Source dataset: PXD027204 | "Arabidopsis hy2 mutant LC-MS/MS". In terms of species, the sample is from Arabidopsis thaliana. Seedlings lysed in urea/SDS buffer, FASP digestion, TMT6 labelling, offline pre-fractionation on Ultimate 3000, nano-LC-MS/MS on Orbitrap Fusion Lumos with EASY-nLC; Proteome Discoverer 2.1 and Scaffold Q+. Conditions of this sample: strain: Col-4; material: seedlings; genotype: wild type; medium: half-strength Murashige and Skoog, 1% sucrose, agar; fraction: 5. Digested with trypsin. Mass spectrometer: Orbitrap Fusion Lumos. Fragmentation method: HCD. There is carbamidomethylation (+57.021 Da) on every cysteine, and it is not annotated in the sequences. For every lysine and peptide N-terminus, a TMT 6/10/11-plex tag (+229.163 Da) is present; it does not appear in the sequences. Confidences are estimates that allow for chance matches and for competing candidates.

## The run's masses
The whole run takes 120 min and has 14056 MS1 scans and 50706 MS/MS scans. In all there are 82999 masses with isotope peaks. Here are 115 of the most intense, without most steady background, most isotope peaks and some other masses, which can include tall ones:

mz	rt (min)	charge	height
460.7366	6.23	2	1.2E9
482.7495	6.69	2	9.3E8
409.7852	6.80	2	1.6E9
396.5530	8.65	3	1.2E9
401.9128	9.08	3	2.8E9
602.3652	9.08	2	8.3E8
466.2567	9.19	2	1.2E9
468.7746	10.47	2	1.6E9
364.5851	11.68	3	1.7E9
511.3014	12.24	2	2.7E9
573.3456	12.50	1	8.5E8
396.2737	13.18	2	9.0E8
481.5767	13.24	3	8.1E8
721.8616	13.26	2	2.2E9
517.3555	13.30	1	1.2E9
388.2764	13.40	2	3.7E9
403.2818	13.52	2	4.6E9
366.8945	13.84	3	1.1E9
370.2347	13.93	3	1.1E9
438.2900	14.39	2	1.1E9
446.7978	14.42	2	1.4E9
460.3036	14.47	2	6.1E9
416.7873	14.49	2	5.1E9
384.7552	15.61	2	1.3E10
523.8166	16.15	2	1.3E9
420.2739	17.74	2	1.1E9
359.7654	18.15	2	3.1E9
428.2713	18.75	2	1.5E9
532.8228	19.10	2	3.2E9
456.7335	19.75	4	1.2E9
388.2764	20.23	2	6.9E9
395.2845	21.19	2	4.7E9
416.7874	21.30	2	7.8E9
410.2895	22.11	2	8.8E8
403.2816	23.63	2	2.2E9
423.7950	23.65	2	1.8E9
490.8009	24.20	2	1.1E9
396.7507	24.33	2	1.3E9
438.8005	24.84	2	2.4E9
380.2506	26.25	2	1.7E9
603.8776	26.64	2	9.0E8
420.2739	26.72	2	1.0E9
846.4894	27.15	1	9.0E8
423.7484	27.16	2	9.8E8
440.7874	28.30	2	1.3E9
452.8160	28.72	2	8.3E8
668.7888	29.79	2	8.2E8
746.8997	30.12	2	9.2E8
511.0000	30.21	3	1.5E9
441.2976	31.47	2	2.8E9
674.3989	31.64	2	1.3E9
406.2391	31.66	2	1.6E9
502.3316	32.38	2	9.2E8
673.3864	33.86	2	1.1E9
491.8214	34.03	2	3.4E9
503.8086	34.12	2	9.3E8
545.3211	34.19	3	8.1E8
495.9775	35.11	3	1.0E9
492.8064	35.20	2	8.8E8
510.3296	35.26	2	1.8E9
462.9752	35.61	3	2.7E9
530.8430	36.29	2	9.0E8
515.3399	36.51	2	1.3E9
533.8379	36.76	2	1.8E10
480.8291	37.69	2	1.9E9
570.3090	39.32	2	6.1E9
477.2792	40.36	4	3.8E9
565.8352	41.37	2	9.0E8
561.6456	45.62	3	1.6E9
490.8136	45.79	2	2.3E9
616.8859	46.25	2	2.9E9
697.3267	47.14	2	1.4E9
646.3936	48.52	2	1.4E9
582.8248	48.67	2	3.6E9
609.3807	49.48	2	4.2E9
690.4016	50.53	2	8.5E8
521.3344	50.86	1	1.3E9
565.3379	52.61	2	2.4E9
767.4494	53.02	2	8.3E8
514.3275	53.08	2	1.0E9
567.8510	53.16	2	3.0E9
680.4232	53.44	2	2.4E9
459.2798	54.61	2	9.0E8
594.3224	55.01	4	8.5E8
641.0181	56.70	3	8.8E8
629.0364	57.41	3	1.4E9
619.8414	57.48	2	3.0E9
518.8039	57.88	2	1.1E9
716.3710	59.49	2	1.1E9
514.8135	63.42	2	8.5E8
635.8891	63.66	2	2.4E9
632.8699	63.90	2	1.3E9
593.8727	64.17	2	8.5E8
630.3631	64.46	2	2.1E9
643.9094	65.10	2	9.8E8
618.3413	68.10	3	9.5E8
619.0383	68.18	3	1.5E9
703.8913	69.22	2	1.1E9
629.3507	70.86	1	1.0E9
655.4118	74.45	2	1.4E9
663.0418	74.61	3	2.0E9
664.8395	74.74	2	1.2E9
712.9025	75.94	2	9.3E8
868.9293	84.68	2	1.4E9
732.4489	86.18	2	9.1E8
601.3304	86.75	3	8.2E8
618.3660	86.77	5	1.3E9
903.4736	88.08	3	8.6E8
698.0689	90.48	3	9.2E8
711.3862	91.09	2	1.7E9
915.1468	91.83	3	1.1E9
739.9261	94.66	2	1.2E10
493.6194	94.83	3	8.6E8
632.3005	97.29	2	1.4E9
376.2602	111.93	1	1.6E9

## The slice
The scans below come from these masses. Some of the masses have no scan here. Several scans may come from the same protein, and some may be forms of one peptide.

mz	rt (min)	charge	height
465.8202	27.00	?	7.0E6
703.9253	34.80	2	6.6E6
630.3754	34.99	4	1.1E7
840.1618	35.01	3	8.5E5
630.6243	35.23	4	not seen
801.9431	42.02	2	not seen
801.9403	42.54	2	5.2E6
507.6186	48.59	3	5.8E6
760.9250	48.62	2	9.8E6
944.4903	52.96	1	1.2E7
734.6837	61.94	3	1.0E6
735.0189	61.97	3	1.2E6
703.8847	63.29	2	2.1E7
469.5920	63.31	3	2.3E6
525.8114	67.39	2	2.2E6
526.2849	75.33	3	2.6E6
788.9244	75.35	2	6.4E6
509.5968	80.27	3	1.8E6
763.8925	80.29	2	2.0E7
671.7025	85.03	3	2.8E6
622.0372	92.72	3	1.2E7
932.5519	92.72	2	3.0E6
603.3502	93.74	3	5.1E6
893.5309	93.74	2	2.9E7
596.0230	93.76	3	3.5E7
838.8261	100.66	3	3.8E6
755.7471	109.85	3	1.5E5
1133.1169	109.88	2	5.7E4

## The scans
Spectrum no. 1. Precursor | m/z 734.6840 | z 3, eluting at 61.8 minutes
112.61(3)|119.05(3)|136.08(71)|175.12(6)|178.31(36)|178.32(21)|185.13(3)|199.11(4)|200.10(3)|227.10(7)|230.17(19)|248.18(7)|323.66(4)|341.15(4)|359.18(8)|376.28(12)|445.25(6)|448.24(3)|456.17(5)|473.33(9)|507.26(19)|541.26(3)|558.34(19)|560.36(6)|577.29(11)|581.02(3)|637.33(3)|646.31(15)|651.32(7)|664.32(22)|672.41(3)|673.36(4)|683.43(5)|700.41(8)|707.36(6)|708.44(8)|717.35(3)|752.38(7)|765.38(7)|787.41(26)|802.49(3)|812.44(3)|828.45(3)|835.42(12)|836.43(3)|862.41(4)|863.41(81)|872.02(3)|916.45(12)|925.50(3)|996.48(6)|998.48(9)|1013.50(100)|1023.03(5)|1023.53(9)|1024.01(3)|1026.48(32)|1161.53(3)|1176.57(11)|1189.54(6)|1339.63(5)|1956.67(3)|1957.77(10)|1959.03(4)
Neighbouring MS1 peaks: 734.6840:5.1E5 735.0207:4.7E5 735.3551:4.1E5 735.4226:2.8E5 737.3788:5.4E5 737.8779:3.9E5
What each peak is:
y1 175.12
y4 445.25
y5 558.34
y6 673.36
y7 787.41
y8 916.45
y9 1013.50
y9++ 507.26
y10 1176.57
y11 1339.63
b2 448.24
b3 577.29
b4 664.32
b6 863.41
b7 1026.48
b8 1189.54
y9-NH3 996.48
b4-H2O 646.31
b5-H2O 717.35
a6 835.42
a7 998.48
int(LA) 185.13
int(PE-CO) 199.11
int(AQ) 200.10
int(PE) 227.10
int(PEN) 341.15
int(PEND) 456.17
imm(Y) 136.08
cleaved tag 230.17
Proposed peptides:
- SMESAQYYPENDLAQAR | 0.99
Protein: Putative fucosyltransferase-like protein (FUT12, Q9FX97)

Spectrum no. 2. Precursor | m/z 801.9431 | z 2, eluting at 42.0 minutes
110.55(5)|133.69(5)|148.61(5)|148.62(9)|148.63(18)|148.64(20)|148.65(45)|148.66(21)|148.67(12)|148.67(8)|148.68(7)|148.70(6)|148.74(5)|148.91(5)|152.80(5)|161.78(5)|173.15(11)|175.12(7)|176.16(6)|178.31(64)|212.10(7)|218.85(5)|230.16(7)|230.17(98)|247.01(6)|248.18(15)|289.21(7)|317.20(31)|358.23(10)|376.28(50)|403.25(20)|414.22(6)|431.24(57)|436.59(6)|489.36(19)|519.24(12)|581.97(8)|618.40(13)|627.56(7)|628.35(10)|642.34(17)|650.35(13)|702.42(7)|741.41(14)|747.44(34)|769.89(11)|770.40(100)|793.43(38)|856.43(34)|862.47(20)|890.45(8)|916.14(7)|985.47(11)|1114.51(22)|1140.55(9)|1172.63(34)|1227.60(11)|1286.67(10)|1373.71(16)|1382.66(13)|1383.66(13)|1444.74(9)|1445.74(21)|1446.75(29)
What each peak is:
y1 376.28
y2 489.36
y3 618.40
y4 747.44
y5 862.47
y8 1172.63
y9 1286.67
b1 317.20
b2 431.24
b4 642.34
b5 741.41
b6 856.43
b7 985.47
b8 1114.51
b9 1227.60
b2-NH3 414.22
a1 289.21
a2 403.25
prec-NH3++ 793.43
cleaved tag 230.17
Proposed peptides:
- SNPNVDEELK | 0.99
Protein: GBF-interacting protein 1 N-terminal domain-containing protein (Q9LVK1)

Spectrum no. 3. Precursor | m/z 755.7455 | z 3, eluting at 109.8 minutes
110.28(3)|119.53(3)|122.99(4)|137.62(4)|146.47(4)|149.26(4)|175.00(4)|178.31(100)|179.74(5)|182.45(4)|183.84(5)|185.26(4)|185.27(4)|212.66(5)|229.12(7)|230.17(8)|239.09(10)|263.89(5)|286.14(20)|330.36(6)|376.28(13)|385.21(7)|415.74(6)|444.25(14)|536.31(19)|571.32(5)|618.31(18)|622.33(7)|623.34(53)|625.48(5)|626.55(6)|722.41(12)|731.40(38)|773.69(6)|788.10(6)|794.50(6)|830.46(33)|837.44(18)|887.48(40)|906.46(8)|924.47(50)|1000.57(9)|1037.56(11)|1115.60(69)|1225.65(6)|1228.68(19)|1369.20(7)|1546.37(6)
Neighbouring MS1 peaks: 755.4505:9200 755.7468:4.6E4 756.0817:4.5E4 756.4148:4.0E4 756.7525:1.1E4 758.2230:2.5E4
What each peak is:
y1 376.28
y2 536.31
y3 623.34
y4 722.41
y5 837.44
y6 924.47
y7 1037.56
b3 618.31
b4 731.40
b5 830.46
b6 887.48
b7 1000.57
b8 1115.60
b9 1228.68
y6-H2O 906.46
int(DI) 229.12
int(GID) 286.14
int(DIVG) 385.21
cleaved tag 230.17
Proposed peptides:
- SWDIVGIDLISDVSCK | 0.90
- SWDIVGLDLISDVSCK | 0.05
Leucine and isoleucine cannot be told apart here.
Protein: Carbamoyl phosphate synthase small chain, chloroplastic (CARA, Q9LVW7)

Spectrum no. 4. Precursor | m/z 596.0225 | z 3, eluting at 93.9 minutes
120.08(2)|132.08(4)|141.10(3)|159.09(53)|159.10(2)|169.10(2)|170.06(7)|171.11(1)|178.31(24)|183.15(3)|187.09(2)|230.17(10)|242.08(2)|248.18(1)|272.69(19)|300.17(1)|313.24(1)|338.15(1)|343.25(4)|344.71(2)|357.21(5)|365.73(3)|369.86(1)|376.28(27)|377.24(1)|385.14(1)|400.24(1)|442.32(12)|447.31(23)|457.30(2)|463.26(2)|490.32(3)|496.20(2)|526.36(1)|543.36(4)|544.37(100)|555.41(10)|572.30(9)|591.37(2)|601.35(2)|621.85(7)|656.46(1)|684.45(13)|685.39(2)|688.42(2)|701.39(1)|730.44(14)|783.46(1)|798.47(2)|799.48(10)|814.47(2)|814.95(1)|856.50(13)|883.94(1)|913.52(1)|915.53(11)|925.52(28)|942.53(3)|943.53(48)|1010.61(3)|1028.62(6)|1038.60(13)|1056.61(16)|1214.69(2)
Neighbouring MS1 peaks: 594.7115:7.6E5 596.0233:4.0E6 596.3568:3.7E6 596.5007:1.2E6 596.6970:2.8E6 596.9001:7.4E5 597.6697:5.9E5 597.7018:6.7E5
What each peak is:
y1 376.28
y2 447.31
y3 544.37
y3++ 272.69
y4 730.44
y4++ 365.73
b1 343.25
b2 442.32
b3 555.41
b4 684.45
b5 799.48
b6 856.50
b7 943.53
b8 1056.61
y3-H2O 526.36
y4-NH3++ 357.21
b7-H2O 925.52
b8-H2O 1038.60
a4 656.46
a7 915.53
a8 1028.62
int(PA-CO) 141.10
int(PA) 169.10
int(IW) 300.17
imm(W) 159.09
cleaved tag 230.17
Proposed peptides:
- LVLEDGSIWPAK | 0.99
Protein: Carbamoyl phosphate synthase small chain, chloroplastic (CARA, Q9LVW7)

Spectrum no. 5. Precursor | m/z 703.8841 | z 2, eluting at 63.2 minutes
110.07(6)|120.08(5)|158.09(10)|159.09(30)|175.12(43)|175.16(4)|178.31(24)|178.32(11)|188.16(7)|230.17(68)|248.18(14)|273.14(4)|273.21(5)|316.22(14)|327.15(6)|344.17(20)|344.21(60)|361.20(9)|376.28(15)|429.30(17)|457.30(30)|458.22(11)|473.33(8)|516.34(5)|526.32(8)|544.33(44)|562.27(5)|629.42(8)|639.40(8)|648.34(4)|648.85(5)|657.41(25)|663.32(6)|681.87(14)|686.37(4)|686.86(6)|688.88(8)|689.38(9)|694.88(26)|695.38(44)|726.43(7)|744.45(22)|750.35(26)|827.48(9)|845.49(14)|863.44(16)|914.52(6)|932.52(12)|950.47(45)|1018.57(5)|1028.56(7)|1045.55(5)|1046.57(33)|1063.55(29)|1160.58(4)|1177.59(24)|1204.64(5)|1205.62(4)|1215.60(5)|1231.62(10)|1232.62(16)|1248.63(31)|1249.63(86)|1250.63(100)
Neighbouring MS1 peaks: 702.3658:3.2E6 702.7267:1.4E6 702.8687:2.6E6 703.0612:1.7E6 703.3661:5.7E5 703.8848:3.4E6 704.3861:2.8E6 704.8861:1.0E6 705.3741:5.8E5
What each peak is:
y1 175.12
y2 361.20
y4 562.27
y5 663.32
y6 750.35
y7 863.44
y8 950.47
y9 1063.55
b1 344.21
b2 457.30
b3 544.33
b4 657.41
b5 744.45
b6 845.49
b7 932.52
b8 1046.57
y1-NH3 158.09
y2-NH3 344.17
y3-NH3 458.22
y9-H2O 1045.55
b3-H2O 526.32
b4-H2O 639.40
b5-H2O 726.43
b6-H2O 827.48
b7-H2O 914.52
b8-H2O 1028.56
a1 316.22
a2 429.30
a3 516.34
a4 629.42
a8 1018.57
prec-H2O++ 694.88
prec-NH3++ 695.38
imm(W) 159.09
cleaved tag 230.17
Proposed peptides:
- NLSISTSNWR | 0.99
Protein: Carbamoyl phosphate synthase small chain, chloroplastic (CARA, Q9LVW7)

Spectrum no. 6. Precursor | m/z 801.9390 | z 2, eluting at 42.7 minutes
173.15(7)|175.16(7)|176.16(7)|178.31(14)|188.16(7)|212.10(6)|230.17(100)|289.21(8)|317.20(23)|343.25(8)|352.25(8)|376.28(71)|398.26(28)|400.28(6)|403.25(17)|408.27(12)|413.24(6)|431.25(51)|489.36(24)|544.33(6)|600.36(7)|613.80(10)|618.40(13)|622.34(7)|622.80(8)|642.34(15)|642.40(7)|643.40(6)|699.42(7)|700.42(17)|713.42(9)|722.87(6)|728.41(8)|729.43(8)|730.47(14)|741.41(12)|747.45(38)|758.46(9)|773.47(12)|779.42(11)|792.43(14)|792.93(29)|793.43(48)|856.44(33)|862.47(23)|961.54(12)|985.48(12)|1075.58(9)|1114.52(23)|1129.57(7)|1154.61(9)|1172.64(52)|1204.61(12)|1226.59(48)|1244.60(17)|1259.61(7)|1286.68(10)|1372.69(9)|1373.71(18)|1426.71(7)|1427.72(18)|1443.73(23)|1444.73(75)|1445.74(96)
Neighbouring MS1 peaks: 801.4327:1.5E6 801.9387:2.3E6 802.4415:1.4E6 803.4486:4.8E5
Same precursor as scan 2. The peaks in common include that scan's b8, y1, y2, y3, y4, y5, y8 and y9.
What each peak is:
y1 376.28
y2 489.36
y3 618.40
y4 747.45
y5 862.47
y6 961.54
y7 1075.58
y8 1172.64
y9 1286.68
b1 317.20
b2 431.25
b4 642.34
b5 741.41
b6 856.44
b7 985.48
b8 1114.52
y4-H2O 729.43
b2-H2O 413.24
a1 289.21
a2 403.25
a5 713.42
prec-H2O++ 792.93
prec-NH3++ 793.43
int(NP) 212.10
cleaved tag 230.17
Proposed peptides:
- SNPNVDEELK | 0.99
Protein: GBF-interacting protein 1 N-terminal domain-containing protein (Q9LVK1)

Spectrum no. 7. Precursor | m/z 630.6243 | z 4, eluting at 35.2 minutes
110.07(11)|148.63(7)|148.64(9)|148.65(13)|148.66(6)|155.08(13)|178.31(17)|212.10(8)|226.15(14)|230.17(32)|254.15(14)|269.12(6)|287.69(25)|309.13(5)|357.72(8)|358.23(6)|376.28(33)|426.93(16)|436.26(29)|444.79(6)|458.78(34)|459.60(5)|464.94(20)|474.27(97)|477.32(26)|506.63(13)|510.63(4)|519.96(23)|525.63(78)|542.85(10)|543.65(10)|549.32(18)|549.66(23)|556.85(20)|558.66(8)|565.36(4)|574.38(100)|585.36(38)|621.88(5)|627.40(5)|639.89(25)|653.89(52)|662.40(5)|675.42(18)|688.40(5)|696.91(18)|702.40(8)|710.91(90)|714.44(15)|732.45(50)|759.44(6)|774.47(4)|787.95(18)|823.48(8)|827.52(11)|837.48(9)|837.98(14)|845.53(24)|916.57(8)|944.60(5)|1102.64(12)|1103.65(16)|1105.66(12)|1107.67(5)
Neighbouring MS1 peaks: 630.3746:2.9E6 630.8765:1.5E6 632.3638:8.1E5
What each peak is:
y1 376.28
y2 477.32
y3 574.38
y3++ 287.69
y4 675.42
y5 732.45
y6 845.53
y7 944.60
b4 916.57
b4++ 458.78
b6++ 556.85
b7++ 585.36
b8++ 653.89
b8+++ 436.26
b9++ 710.91
b9+++ 474.27
b10++ 759.44
b10+++ 506.63
b11++ 787.95
b11+++ 525.63
b12++ 837.48
b12+++ 558.66
y5-H2O 714.44
y5-H2O++ 357.72
y6-H2O 827.52
b9-NH3++ 702.40
int(PG) 155.08
int(NP) 212.10
int(PVG) 254.15
int(NPG) 269.12
int(GHN) 309.13
imm(H) 110.07
cleaved tag 230.17
b12++ isotope 837.98
Proposed peptides:
- SNQKPVGHNPGVIGTPTK picked at isotope +1 | 0.99
Protein: GBF-interacting protein 1 N-terminal domain-containing protein (Q9LVK1)

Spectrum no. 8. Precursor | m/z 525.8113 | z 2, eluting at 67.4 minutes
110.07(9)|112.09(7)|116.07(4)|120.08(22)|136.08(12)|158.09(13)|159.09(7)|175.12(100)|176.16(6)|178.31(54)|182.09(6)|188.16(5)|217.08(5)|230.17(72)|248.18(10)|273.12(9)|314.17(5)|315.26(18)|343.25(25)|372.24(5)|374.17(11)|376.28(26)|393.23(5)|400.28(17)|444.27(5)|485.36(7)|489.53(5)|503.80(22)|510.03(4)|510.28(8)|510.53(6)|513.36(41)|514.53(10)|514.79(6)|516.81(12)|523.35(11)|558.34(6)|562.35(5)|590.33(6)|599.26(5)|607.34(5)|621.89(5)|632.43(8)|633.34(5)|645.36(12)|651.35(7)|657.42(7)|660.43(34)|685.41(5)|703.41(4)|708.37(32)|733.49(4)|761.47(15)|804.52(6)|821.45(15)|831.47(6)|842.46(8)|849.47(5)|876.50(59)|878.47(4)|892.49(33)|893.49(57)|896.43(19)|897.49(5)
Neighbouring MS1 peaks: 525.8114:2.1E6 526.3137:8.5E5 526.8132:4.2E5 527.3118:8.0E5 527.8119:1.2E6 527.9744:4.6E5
What each peak is:
y1 175.12
y5 651.35
y6 708.37
b1 343.25
b2 400.28
b3 513.36
b4 660.43
b5 761.47
b6 876.50
y1-NH3 158.09
y2-NH3 273.12
y3-NH3 374.17
y5-H2O 633.34
a1 315.26
a3 485.36
a4 632.43
prec-H2O++ 516.81
int(TD) 217.08
imm(R-NH3) 112.09
imm(F) 120.08
cleaved tag 230.17
Proposed peptides:
- IGLFTDR | 0.85
- something unlisted | 0.15
Protein: Putative fucosyltransferase-like protein (FUT12, Q9FX97)

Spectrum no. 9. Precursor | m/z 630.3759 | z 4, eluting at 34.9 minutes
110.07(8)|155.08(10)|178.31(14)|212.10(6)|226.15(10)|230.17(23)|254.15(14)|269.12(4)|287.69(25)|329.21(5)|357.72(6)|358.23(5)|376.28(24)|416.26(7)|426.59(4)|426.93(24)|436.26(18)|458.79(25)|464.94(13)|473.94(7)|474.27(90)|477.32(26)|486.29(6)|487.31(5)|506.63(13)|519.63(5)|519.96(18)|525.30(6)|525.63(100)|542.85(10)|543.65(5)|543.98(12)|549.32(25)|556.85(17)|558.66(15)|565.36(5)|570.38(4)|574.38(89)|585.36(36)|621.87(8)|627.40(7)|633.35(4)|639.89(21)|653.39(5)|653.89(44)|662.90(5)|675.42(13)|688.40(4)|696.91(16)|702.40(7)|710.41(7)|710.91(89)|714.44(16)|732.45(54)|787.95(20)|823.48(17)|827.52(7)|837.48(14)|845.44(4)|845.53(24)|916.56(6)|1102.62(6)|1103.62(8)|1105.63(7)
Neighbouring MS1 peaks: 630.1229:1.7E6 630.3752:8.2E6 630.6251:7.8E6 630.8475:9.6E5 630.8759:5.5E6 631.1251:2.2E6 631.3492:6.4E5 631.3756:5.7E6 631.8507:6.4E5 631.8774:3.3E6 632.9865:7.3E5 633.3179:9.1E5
What each peak is:
y1 376.28
y2 477.32
y3 574.38
y3++ 287.69
y4 675.42
y5 732.45
y6 845.53
b4 916.56
b4++ 458.79
b6++ 556.85
b7++ 585.36
b8++ 653.89
b8+++ 436.26
b9++ 710.91
b9+++ 474.27
b10+++ 506.63
b11++ 787.95
b11+++ 525.63
b12++ 837.48
b12+++ 558.66
y4-H2O++ 329.21
y5-H2O 714.44
y5-H2O++ 357.72
y6-H2O 827.52
b9-NH3++ 702.40
int(PG) 155.08
int(NP) 212.10
int(PVG) 254.15
int(NPG) 269.12
imm(H) 110.07
cleaved tag 230.17
Proposed peptides:
- SNQKPVGHNPGVIGTPTK | 0.99
Protein: GBF-interacting protein 1 N-terminal domain-containing protein (Q9LVK1)

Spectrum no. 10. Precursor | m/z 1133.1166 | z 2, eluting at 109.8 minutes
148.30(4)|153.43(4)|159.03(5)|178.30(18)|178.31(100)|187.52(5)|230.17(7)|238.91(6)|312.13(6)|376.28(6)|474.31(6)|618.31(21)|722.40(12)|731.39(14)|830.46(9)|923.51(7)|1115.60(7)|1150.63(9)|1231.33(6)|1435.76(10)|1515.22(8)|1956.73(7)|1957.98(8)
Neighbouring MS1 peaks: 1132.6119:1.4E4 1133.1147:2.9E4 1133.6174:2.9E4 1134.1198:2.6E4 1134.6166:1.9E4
Same neutral mass as scan 3, in a different charge state and at about the same time. Shared peaks include scan 3's b3, b4, b5, b8, y1 and y4.
What each peak is:
y1 376.28
y4 722.40
y8 1150.63
y11 1435.76
b3 618.31
b4 731.39
b5 830.46
b8 1115.60
cleaved tag 230.17
Proposed peptides:
- SWDIVGIDLISDVSCK | 0.85
- SWDIVGLDLISDVSCK | 0.05
Leucine and isoleucine cannot be told apart here.
Protein: Carbamoyl phosphate synthase small chain, chloroplastic (CARA, Q9LVW7)

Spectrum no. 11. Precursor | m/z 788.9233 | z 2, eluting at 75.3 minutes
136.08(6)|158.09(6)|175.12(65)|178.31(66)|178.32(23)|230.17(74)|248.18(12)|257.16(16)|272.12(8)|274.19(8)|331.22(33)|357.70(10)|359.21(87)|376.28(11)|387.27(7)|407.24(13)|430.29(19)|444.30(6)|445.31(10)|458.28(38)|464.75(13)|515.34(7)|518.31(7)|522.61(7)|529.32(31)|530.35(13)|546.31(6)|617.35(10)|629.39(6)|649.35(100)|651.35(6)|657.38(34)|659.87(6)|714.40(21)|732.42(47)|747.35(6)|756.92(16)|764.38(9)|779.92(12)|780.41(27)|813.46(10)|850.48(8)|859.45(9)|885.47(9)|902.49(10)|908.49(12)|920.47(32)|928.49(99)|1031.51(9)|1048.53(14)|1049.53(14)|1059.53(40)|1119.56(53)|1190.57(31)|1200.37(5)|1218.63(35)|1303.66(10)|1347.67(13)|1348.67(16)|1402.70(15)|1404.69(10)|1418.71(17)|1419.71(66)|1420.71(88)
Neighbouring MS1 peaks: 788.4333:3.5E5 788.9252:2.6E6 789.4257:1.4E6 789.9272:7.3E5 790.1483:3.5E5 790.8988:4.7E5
What each peak is:
y1 175.12
y2 274.19
y3 387.27
y4 518.31
y5 649.35
y6 764.38
y8 920.47
y9 1048.53
y10 1119.56
y11 1218.63
b1 359.21
b2 458.28
b3 529.32
b4 657.38
b5 714.40
b6 813.46
b7 928.49
b8 1059.53
b9 1190.57
b10 1303.66
y1-NH3 158.09
y2-NH3 257.16
y6-NH3 747.35
y9-NH3 1031.51
a1 331.22
a2 430.29
prec-H2O++ 779.92
prec-NH3++ 780.41
int(GVD) 272.12
cleaved tag 230.17
y9 isotope 1049.53
Proposed peptides:
- EVAQGVDMMIVR | 0.99
Protein: 3-isopropylmalate dehydrogenase 3, chloroplastic (IMDH3, Q9SA14)

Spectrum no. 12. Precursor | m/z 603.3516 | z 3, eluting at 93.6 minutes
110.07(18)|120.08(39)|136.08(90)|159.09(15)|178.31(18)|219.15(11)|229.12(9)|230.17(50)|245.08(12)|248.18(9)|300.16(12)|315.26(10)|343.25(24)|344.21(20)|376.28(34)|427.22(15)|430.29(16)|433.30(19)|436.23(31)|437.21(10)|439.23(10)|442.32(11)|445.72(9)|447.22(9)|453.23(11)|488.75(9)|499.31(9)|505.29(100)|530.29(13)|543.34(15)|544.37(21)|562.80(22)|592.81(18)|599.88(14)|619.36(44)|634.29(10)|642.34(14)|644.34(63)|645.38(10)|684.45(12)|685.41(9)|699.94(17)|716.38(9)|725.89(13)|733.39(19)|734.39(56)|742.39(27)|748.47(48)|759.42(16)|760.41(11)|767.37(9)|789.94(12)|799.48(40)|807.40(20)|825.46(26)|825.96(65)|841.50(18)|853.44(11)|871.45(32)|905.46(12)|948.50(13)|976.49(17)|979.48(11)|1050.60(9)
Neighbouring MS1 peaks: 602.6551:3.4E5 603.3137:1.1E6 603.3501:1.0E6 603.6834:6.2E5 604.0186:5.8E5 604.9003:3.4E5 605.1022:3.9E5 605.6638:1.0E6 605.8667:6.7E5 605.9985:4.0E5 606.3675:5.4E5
What each peak is: none made
Proposed peptides: unidentified

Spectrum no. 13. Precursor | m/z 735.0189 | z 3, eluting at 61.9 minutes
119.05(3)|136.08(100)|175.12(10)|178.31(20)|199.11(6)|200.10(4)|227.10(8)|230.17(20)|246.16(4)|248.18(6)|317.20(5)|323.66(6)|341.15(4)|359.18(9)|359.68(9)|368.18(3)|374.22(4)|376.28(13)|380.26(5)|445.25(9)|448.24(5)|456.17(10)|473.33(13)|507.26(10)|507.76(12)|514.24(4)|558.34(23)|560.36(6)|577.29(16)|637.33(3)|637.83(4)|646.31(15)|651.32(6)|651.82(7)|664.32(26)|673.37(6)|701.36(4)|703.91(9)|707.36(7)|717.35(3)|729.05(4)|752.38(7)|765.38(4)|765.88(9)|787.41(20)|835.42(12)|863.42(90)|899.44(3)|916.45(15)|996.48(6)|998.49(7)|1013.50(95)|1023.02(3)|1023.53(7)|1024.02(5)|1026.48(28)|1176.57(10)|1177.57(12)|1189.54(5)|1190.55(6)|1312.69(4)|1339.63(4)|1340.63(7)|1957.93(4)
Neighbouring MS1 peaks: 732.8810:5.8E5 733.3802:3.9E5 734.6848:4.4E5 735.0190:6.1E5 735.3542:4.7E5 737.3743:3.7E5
What each peak is:
y1 175.12
y2 246.16
y3 374.22
y4 445.25
y5 558.34
y6 673.37
y7 787.41
y8 916.45
y9 1013.50
y9++ 507.26
y10 1176.57
y11 1339.63
b1 317.20
b2 448.24
b3 577.29
b4 664.32
b6 863.42
b7 1026.48
b8 1189.54
y9-NH3 996.48
b4-H2O 646.31
b5-H2O 717.35
a6 835.42
a7 998.49
int(PE-CO) 199.11
int(AQ) 200.10
int(PE) 227.10
int(PEN) 341.15
int(PEND) 456.17
imm(Y) 136.08
cleaved tag 230.17
y9++ isotope 507.76
y10 isotope 1177.57
b8 isotope 1190.55
y11 isotope 1340.63
Proposed peptides:
- SMESAQYYPENDLAQAR picked at isotope +1 | 0.99
Protein: Putative fucosyltransferase-like protein (FUT12, Q9FX97)

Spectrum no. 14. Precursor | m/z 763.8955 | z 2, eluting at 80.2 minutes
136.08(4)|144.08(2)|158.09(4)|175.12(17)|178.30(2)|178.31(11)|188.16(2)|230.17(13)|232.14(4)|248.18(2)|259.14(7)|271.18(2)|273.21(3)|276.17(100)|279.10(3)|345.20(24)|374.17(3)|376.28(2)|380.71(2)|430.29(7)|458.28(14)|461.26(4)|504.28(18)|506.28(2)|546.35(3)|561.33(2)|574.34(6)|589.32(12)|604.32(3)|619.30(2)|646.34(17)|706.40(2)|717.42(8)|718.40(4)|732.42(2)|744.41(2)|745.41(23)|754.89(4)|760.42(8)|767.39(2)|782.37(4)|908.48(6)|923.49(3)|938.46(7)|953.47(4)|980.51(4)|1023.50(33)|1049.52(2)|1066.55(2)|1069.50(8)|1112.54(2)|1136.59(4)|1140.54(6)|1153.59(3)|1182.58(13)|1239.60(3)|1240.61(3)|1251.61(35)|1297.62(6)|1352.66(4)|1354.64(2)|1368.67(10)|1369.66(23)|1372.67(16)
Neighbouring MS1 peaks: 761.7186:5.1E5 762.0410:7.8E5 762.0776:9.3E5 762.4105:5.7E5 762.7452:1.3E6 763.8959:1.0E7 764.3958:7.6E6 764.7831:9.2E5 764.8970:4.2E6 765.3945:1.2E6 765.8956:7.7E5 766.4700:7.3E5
What each peak is:
y1 175.12
y2 276.17
y4 504.28
y5 619.30
y6 782.37
y8 938.46
y9 1069.50
y10 1182.58
b1 345.20
b2 458.28
b3 589.32
b4 646.34
b5 745.41
b6 908.48
b7 1023.50
b8 1136.59
b9 1251.61
b10 1352.66
y1-NH3 158.09
y2-NH3 259.14
y3-NH3 374.17
a2 430.29
a3 561.33
a5 717.42
prec-H2O++ 754.89
int(YD) 279.10
imm(Y) 136.08
cleaved tag 230.17
Proposed peptides:
- DIMGVYDLDTR | 0.90
Protein: Carbamoyl phosphate synthase small chain, chloroplastic (CARA, Q9LVW7)
Apparently also in the isolation window: GSSIWYGCVLR, charge 2, m/z 763.91; its peaks: b3 461.26, b4 574.34, y5 604.32, b5 760.42, y6 767.39, b6 923.49, y7 953.47, b7 980.51, y8 1066.55, b8 1140.54, y9 1153.59, b9 1239.60, y10 1240.61

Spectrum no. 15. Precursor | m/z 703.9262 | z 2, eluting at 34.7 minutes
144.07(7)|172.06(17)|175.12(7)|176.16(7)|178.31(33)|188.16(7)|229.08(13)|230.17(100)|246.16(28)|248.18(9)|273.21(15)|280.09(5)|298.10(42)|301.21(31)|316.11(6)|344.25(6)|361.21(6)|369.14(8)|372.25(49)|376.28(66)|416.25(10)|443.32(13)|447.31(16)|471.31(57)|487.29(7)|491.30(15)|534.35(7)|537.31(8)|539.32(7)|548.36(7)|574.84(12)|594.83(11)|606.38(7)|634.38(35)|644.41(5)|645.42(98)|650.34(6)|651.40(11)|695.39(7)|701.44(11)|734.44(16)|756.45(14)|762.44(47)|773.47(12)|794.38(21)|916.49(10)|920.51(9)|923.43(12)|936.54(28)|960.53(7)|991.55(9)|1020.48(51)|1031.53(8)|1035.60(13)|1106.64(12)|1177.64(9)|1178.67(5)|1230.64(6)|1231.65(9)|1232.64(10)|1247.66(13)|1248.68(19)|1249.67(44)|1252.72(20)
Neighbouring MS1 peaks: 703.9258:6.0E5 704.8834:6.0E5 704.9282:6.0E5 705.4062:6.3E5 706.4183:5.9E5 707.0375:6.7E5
What each peak is: none made
Proposed peptides: none found

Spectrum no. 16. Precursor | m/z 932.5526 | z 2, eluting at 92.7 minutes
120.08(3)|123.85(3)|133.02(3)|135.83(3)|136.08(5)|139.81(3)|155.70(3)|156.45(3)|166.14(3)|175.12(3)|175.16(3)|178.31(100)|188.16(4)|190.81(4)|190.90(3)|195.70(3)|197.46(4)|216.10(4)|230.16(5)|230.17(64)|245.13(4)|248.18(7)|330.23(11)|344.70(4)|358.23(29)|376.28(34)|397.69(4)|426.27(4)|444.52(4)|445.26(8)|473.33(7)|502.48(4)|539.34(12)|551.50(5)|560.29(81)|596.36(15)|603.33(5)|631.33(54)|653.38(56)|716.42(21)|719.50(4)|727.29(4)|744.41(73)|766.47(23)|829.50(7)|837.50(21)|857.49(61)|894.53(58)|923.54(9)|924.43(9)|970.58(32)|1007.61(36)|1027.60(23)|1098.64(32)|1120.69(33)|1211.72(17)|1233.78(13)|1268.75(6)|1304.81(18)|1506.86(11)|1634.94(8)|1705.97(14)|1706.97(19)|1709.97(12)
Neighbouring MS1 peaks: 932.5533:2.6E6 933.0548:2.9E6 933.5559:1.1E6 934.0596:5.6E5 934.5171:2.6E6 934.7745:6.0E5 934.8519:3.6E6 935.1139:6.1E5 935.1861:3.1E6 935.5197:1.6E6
What each peak is:
y1 376.28
y2 539.34
y3 596.36
y4 653.38
y5 766.47
y6 837.50
y7 894.53
y8 1007.61
y9 1120.69
y10 1233.78
y11 1304.81
b1 358.23
b2 445.26
b3 560.29
b4 631.33
b5 744.41
b6 857.49
b7 970.58
b8 1027.60
b9 1098.64
b10 1211.72
b11 1268.75
a1 330.23
a4 603.33
a5 716.42
a6 829.50
prec-H2O++ 923.54
imm(Y) 136.08
cleaved tag 230.17
Proposed peptides:
- QSDAILLGAIGGYK | 0.99
Protein: 3-isopropylmalate dehydrogenase 3, chloroplastic (IMDH3, Q9SA14)

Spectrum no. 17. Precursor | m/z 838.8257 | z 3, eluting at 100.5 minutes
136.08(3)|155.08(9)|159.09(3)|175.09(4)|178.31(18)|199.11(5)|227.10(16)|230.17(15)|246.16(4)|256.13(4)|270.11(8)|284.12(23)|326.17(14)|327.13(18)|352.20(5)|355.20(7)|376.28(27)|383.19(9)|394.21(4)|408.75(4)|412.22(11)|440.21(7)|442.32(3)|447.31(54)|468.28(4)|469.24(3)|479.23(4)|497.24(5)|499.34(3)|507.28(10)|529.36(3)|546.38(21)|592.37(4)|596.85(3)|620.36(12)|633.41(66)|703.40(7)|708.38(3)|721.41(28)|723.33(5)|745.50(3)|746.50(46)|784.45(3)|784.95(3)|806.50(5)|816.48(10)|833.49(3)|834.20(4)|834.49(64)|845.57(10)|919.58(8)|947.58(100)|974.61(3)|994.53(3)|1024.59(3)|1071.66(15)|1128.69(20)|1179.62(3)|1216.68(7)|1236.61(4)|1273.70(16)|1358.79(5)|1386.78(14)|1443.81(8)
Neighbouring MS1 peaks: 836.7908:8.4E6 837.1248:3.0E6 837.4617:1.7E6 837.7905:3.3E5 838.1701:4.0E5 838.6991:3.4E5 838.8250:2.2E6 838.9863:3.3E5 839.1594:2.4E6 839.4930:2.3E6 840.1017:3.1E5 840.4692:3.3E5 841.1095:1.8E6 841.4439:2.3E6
What each peak is:
y1 376.28
y2 447.31
y3 546.38
y4 633.41
y5 746.50
y6 845.57
y7 974.61
y8 1071.66
y9 1128.69
y14++ 784.45
b2 507.28
b3 620.36
b4 721.41
b5 834.49
b6 947.58
b9 1216.68
b10 1273.70
b11 1386.78
b12 1443.81
y3-NH3 529.36
b4-H2O 703.40
b5-H2O 816.48
a3 592.37
a5 806.50
a6 919.58
a11 1358.79
int(PG) 155.08
int(PE-CO) 199.11
int(PE) 227.10
int(PGD) 270.11
int(GPE) 284.12
int(PEV) 326.17
int(PGDG) 327.13
int(LPGD) 383.19
int(PGDGI) 440.21
int(PGDGIG) 497.24
imm(Y) 136.08
cleaved tag 230.17
y14++ isotope 784.95
Proposed peptides:
- YNITLLPGDGIGPEVISVAK | 0.99
Protein: 3-isopropylmalate dehydrogenase 3, chloroplastic (IMDH3, Q9SA14)

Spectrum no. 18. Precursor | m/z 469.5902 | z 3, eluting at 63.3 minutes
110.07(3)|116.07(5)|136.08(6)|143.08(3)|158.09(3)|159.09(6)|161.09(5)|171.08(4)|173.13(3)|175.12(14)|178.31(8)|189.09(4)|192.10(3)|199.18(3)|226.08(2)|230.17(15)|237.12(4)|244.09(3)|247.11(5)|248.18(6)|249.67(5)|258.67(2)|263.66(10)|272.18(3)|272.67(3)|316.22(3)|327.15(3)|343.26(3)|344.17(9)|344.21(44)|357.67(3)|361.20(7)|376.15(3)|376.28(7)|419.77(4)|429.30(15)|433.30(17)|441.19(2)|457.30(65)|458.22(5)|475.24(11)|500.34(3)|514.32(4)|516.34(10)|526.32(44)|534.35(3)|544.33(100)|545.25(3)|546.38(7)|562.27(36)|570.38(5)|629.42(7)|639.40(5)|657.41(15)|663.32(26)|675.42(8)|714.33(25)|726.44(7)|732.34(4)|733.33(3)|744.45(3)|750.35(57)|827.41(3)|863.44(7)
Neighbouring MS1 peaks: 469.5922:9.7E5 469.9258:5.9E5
The same neutral mass as scan 5, in a different charge state and at about the same time. Recurring here: scan 5's b4, b5, y1, y2, y4, y5, y6 and y7.
What each peak is:
y1 175.12
y2 361.20
y3 475.24
y4 562.27
y5 663.32
y6 750.35
y7 863.44
b1 344.21
b2 457.30
b3 544.33
b4 657.41
b5 744.45
y1-NH3 158.09
y2-NH3 344.17
y3-NH3 458.22
y4-NH3 545.25
y6-H2O 732.34
y6-NH3 733.33
b3-H2O 526.32
b4-H2O 639.40
b5-H2O 726.44
a1 316.22
a2 429.30
a3 516.34
a4 629.42
int(ST-CO) 161.09
int(ST-H2O) 171.08
int(ST) 189.09
imm(W) 159.09
cleaved tag 230.17
Proposed peptides:
- NLSISTSNWR | 0.99
Protein: Carbamoyl phosphate synthase small chain, chloroplastic (CARA, Q9LVW7)

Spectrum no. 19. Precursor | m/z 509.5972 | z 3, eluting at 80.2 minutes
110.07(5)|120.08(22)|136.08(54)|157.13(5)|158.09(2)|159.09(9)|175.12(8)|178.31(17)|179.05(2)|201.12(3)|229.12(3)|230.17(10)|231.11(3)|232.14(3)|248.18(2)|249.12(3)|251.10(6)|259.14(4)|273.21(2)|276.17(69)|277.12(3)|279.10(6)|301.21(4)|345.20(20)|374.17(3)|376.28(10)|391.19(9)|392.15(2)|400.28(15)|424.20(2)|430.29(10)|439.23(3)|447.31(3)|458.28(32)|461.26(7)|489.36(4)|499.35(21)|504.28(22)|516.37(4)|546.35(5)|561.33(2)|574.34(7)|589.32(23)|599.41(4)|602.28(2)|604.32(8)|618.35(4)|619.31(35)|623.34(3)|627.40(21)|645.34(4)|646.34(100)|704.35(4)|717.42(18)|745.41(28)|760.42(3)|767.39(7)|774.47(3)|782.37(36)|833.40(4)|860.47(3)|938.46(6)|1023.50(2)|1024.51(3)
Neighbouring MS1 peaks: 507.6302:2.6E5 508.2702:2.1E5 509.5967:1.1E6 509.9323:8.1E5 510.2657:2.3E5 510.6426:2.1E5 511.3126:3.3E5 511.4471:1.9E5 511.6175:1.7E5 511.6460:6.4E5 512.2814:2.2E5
Same neutral mass as scan 14, in a different charge state and at about the same time. Recurring here: scan 14's b5, b7, y1, y2, y4, y5, y6 and y8.
What each peak is:
y1 175.12
y2 276.17
y3 391.19
y4 504.28
y5 619.31
y6 782.37
y8 938.46
b1 345.20
b2 458.28
b3 589.32
b4 646.34
b5 745.41
b7 1023.50
y1-NH3 158.09
y2-NH3 259.14
y3-NH3 374.17
y5-NH3 602.28
a2 430.29
a3 561.33
a4 618.35
a5 717.42
int(DL-CO) 201.12
int(DL) 229.12
int(YD-CO) 251.10
int(YD) 279.10
imm(Y) 136.08
cleaved tag 230.17
b7 isotope 1024.51
Proposed peptides:
- DIMGVYDLDTR | 0.99
Protein: Carbamoyl phosphate synthase small chain, chloroplastic (CARA, Q9LVW7)
Apparently also in the isolation window: GSSIWYGCVLR, charge 3, m/z 509.61; its peaks: b3 461.26, b4 574.34, y5 604.32, b5 760.42, y6 767.39

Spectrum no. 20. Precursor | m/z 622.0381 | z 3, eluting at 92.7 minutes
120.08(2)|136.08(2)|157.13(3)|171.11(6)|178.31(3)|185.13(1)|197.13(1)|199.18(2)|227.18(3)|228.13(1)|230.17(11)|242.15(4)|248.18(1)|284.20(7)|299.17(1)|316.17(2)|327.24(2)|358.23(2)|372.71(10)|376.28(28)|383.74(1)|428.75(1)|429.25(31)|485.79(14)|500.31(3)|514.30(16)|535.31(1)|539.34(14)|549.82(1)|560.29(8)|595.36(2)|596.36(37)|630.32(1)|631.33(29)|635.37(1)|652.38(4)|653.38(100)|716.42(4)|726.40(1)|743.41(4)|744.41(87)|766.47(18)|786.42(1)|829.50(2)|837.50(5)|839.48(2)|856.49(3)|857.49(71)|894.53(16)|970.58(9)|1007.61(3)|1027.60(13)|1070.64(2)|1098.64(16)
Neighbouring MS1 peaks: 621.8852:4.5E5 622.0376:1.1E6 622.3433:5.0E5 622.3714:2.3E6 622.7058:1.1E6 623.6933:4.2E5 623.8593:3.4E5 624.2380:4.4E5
Same neutral mass as scan 16, in a different charge state and at about the same time. Shared peaks include scan 16's y1, y2, y3, y4, y5, y6, y7 and y8.
What each peak is:
y1 376.28
y2 539.34
y3 596.36
y4 653.38
y5 766.47
y5++ 383.74
y6 837.50
y7 894.53
y8 1007.61
b1 358.23
b3 560.29
b4 631.33
b5 744.41
b6 857.49
b7 970.58
b8 1027.60
b9 1098.64
y4-H2O 635.37
b5-H2O 726.40
b6-H2O 839.48
a5 716.42
a6 829.50
a9 1070.64
int(AI-CO) 157.13
int(LG) 171.11
int(AI) 185.13
int(IL-CO) 199.18
int(IL) 227.18
int(IGG) 228.13
int(LGA) 242.15
int(LLG) 284.20
int(GAIG) 299.17
imm(Y) 136.08
cleaved tag 230.17
Proposed peptides:
- QSDAILLGAIGGYK | 0.99
Protein: 3-isopropylmalate dehydrogenase 3, chloroplastic (IMDH3, Q9SA14)

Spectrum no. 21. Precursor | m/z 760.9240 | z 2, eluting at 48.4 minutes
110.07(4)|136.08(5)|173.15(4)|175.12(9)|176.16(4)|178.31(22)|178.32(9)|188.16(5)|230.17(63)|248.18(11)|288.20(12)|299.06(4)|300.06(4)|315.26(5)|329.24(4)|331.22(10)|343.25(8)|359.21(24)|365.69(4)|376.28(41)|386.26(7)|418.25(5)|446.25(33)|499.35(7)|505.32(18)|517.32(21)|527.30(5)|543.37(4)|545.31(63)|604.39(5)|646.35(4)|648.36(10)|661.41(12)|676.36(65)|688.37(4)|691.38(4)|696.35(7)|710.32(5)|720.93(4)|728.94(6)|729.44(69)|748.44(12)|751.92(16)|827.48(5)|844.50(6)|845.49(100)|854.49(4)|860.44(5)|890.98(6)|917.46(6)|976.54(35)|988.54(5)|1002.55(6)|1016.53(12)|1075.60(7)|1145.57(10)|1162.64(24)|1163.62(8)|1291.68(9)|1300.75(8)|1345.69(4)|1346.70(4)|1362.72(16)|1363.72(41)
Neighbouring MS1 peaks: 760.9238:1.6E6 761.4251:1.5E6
What each peak is:
y1 376.28
y2 505.32
y3 604.39
y4 661.41
y5 748.44
y6 845.49
y7 976.54
y8 1075.60
y9 1162.64
b1 359.21
b2 446.25
b3 545.31
b4 676.36
b6 860.44
b7 917.46
b8 1016.53
b9 1145.57
y6-H2O 827.48
b3-H2O 527.30
a1 331.22
a2 418.25
a3 517.32
a4 648.36
a8 988.54
prec-H2O++ 751.92
cleaved tag 230.17
Proposed peptides:
- ESVMPSGVEK | 0.99
Protein: GBF-interacting protein 1 N-terminal domain-containing protein (Q9LVK1)

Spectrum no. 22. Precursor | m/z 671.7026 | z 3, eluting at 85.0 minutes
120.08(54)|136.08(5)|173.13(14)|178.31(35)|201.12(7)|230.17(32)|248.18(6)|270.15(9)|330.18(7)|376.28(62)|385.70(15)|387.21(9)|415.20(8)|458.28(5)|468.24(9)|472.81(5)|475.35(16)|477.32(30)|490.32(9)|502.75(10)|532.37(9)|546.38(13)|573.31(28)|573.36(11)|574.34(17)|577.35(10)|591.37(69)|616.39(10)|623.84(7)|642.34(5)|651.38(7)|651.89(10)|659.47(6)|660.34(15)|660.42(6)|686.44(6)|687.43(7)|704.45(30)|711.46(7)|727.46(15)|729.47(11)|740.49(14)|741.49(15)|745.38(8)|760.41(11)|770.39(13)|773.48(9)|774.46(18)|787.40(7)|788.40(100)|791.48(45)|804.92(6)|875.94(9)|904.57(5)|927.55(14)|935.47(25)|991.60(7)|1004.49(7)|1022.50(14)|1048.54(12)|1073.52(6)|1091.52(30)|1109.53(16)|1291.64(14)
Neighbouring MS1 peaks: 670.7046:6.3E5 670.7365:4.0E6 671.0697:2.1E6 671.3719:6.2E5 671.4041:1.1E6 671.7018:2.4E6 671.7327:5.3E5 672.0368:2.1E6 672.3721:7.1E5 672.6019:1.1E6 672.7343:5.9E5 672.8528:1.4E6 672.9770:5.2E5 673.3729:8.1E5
What each peak is:
y1 376.28
y2 477.32
y3 591.37
y4 704.45
y5 791.48
y6 904.57
y7 991.60
b2 458.28
b3 573.31
b4 660.34
b5 788.40
b6 935.47
b7 1022.50
b8 1109.53
y3-H2O 573.36
y3-NH3 574.34
y4-H2O 686.44
y4-NH3 687.43
y5-H2O 773.48
y5-NH3 774.46
b5-H2O 770.39
b7-H2O 1004.49
b8-H2O 1091.52
b10-H2O 1291.64
a5 760.41
int(SL-CO) 173.13
int(SL) 201.12
imm(F) 120.08
cleaved tag 230.17
Proposed peptides:
- DLDSQFSSLSLNTK | 0.99
Protein: BZIP transcriptional activator RSG, putative (T18I24.3, Q9C537)

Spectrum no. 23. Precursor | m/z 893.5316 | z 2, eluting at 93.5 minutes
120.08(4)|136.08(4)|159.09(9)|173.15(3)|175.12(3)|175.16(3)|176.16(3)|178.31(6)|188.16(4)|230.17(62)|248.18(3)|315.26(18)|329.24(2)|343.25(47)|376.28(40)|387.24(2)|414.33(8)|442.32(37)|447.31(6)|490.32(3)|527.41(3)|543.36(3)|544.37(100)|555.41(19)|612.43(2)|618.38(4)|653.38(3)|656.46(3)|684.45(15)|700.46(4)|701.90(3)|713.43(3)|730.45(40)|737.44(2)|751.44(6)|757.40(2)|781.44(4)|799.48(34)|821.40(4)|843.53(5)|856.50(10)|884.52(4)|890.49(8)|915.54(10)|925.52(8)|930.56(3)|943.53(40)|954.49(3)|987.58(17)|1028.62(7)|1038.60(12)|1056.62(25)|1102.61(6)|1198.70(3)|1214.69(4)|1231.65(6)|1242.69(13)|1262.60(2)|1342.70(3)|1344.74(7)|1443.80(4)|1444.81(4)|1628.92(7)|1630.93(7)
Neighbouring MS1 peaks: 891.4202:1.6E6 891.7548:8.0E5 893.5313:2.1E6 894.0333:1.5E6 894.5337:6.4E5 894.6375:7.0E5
The same neutral mass as scan 4, at another charge and at about the same time. Shared peaks include that scan's b5, b6, b7, b8, y1, y2, y3 and y4.
What each peak is:
y1 376.28
y2 447.31
y3 544.37
y4 730.45
y5 843.53
y6 930.56
y7 987.58
y8 1102.61
y9 1231.65
y10 1344.74
y11 1443.80
b1 343.25
b2 442.32
b3 555.41
b4 684.45
b5 799.48
b6 856.50
b7 943.53
b8 1056.62
b9 1242.69
b7-H2O 925.52
b8-H2O 1038.60
a1 315.26
a2 414.33
a3 527.41
a4 656.46
a7 915.54
a8 1028.62
a9 1214.69
prec-H2O++ 884.52
imm(W) 159.09
cleaved tag 230.17
y11 isotope 1444.81
Proposed peptides:
- LVLEDGSIWPAK | 0.99
Protein: Carbamoyl phosphate synthase small chain, chloroplastic (CARA, Q9LVW7)

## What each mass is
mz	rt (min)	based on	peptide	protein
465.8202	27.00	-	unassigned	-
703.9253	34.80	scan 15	unassigned	-
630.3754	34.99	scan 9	SNQKPVGHNPGVIGTPTK	GBF-interacting protein 1 N-terminal domain-containing protein (Q9LVK1)
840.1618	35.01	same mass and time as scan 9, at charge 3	SNQKPVGHNPGVIGTPTK	GBF-interacting protein 1 N-terminal domain-containing protein (Q9LVK1)
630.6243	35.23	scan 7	SNQKPVGHNPGVIGTPTK picked at isotope +1	GBF-interacting protein 1 N-terminal domain-containing protein (Q9LVK1)
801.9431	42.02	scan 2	SNPNVDEELK	GBF-interacting protein 1 N-terminal domain-containing protein (Q9LVK1)
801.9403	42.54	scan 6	SNPNVDEELK	GBF-interacting protein 1 N-terminal domain-containing protein (Q9LVK1)
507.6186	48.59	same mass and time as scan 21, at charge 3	ESVMPSGVEK	GBF-interacting protein 1 N-terminal domain-containing protein (Q9LVK1)
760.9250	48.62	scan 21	ESVMPSGVEK	GBF-interacting protein 1 N-terminal domain-containing protein (Q9LVK1)
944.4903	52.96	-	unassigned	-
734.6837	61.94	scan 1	SMESAQYYPENDLAQAR	FUT12
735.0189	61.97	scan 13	SMESAQYYPENDLAQAR picked at isotope +1	FUT12
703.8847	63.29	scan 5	NLSISTSNWR	CARA
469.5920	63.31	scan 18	NLSISTSNWR	CARA
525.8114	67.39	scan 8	IGLFTDR	FUT12
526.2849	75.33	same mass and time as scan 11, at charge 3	EVAQGVDMMIVR	IMDH3
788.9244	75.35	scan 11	EVAQGVDMMIVR	IMDH3
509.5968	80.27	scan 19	DIMGVYDLDTR	CARA
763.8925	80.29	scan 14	DIMGVYDLDTR	CARA
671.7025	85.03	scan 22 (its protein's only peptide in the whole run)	DLDSQFSSLSLNTK	T18I24.3 (rests on one peptide)
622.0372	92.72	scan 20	QSDAILLGAIGGYK	IMDH3
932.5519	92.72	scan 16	QSDAILLGAIGGYK	IMDH3
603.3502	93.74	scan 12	unassigned	-
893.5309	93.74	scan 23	LVLEDGSIWPAK	CARA
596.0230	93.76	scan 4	LVLEDGSIWPAK	CARA
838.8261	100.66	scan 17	YNITLLPGDGIGPEVISVAK	IMDH3
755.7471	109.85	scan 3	SWDIVGIDLISDVSCK	CARA
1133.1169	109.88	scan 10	SWDIVGIDLISDVSCK	CARA

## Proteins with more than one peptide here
- Scans 1, 8 and 13: 2 peptides of Putative fucosyltransferase-like protein (FUT12, Q9FX97). These scans cover residues 94-100 and 167-183 of its 513 residues.
- Scans 2, 6, 7, 9 and 21: 3 peptides of GBF-interacting protein 1 N-terminal domain-containing protein (Q9LVK1). These scans cover residues 145-154, 315-324 and 363-380 of its 870 residues.
- Scans 3, 4, 5, 10, 14, 18, 19 and 23: 4 peptides of Carbamoyl phosphate synthase small chain, chloroplastic (CARA, Q9LVW7). These scans cover residues 60-71, 137-146, 159-169 and 202-217 of its 430 residues.
- Scans 11, 16, 17 and 20: 3 peptides of 3-isopropylmalate dehydrogenase 3, chloroplastic (IMDH3, Q9SA14). These scans cover residues 44-63, 106-119 and 164-175 of its 404 residues.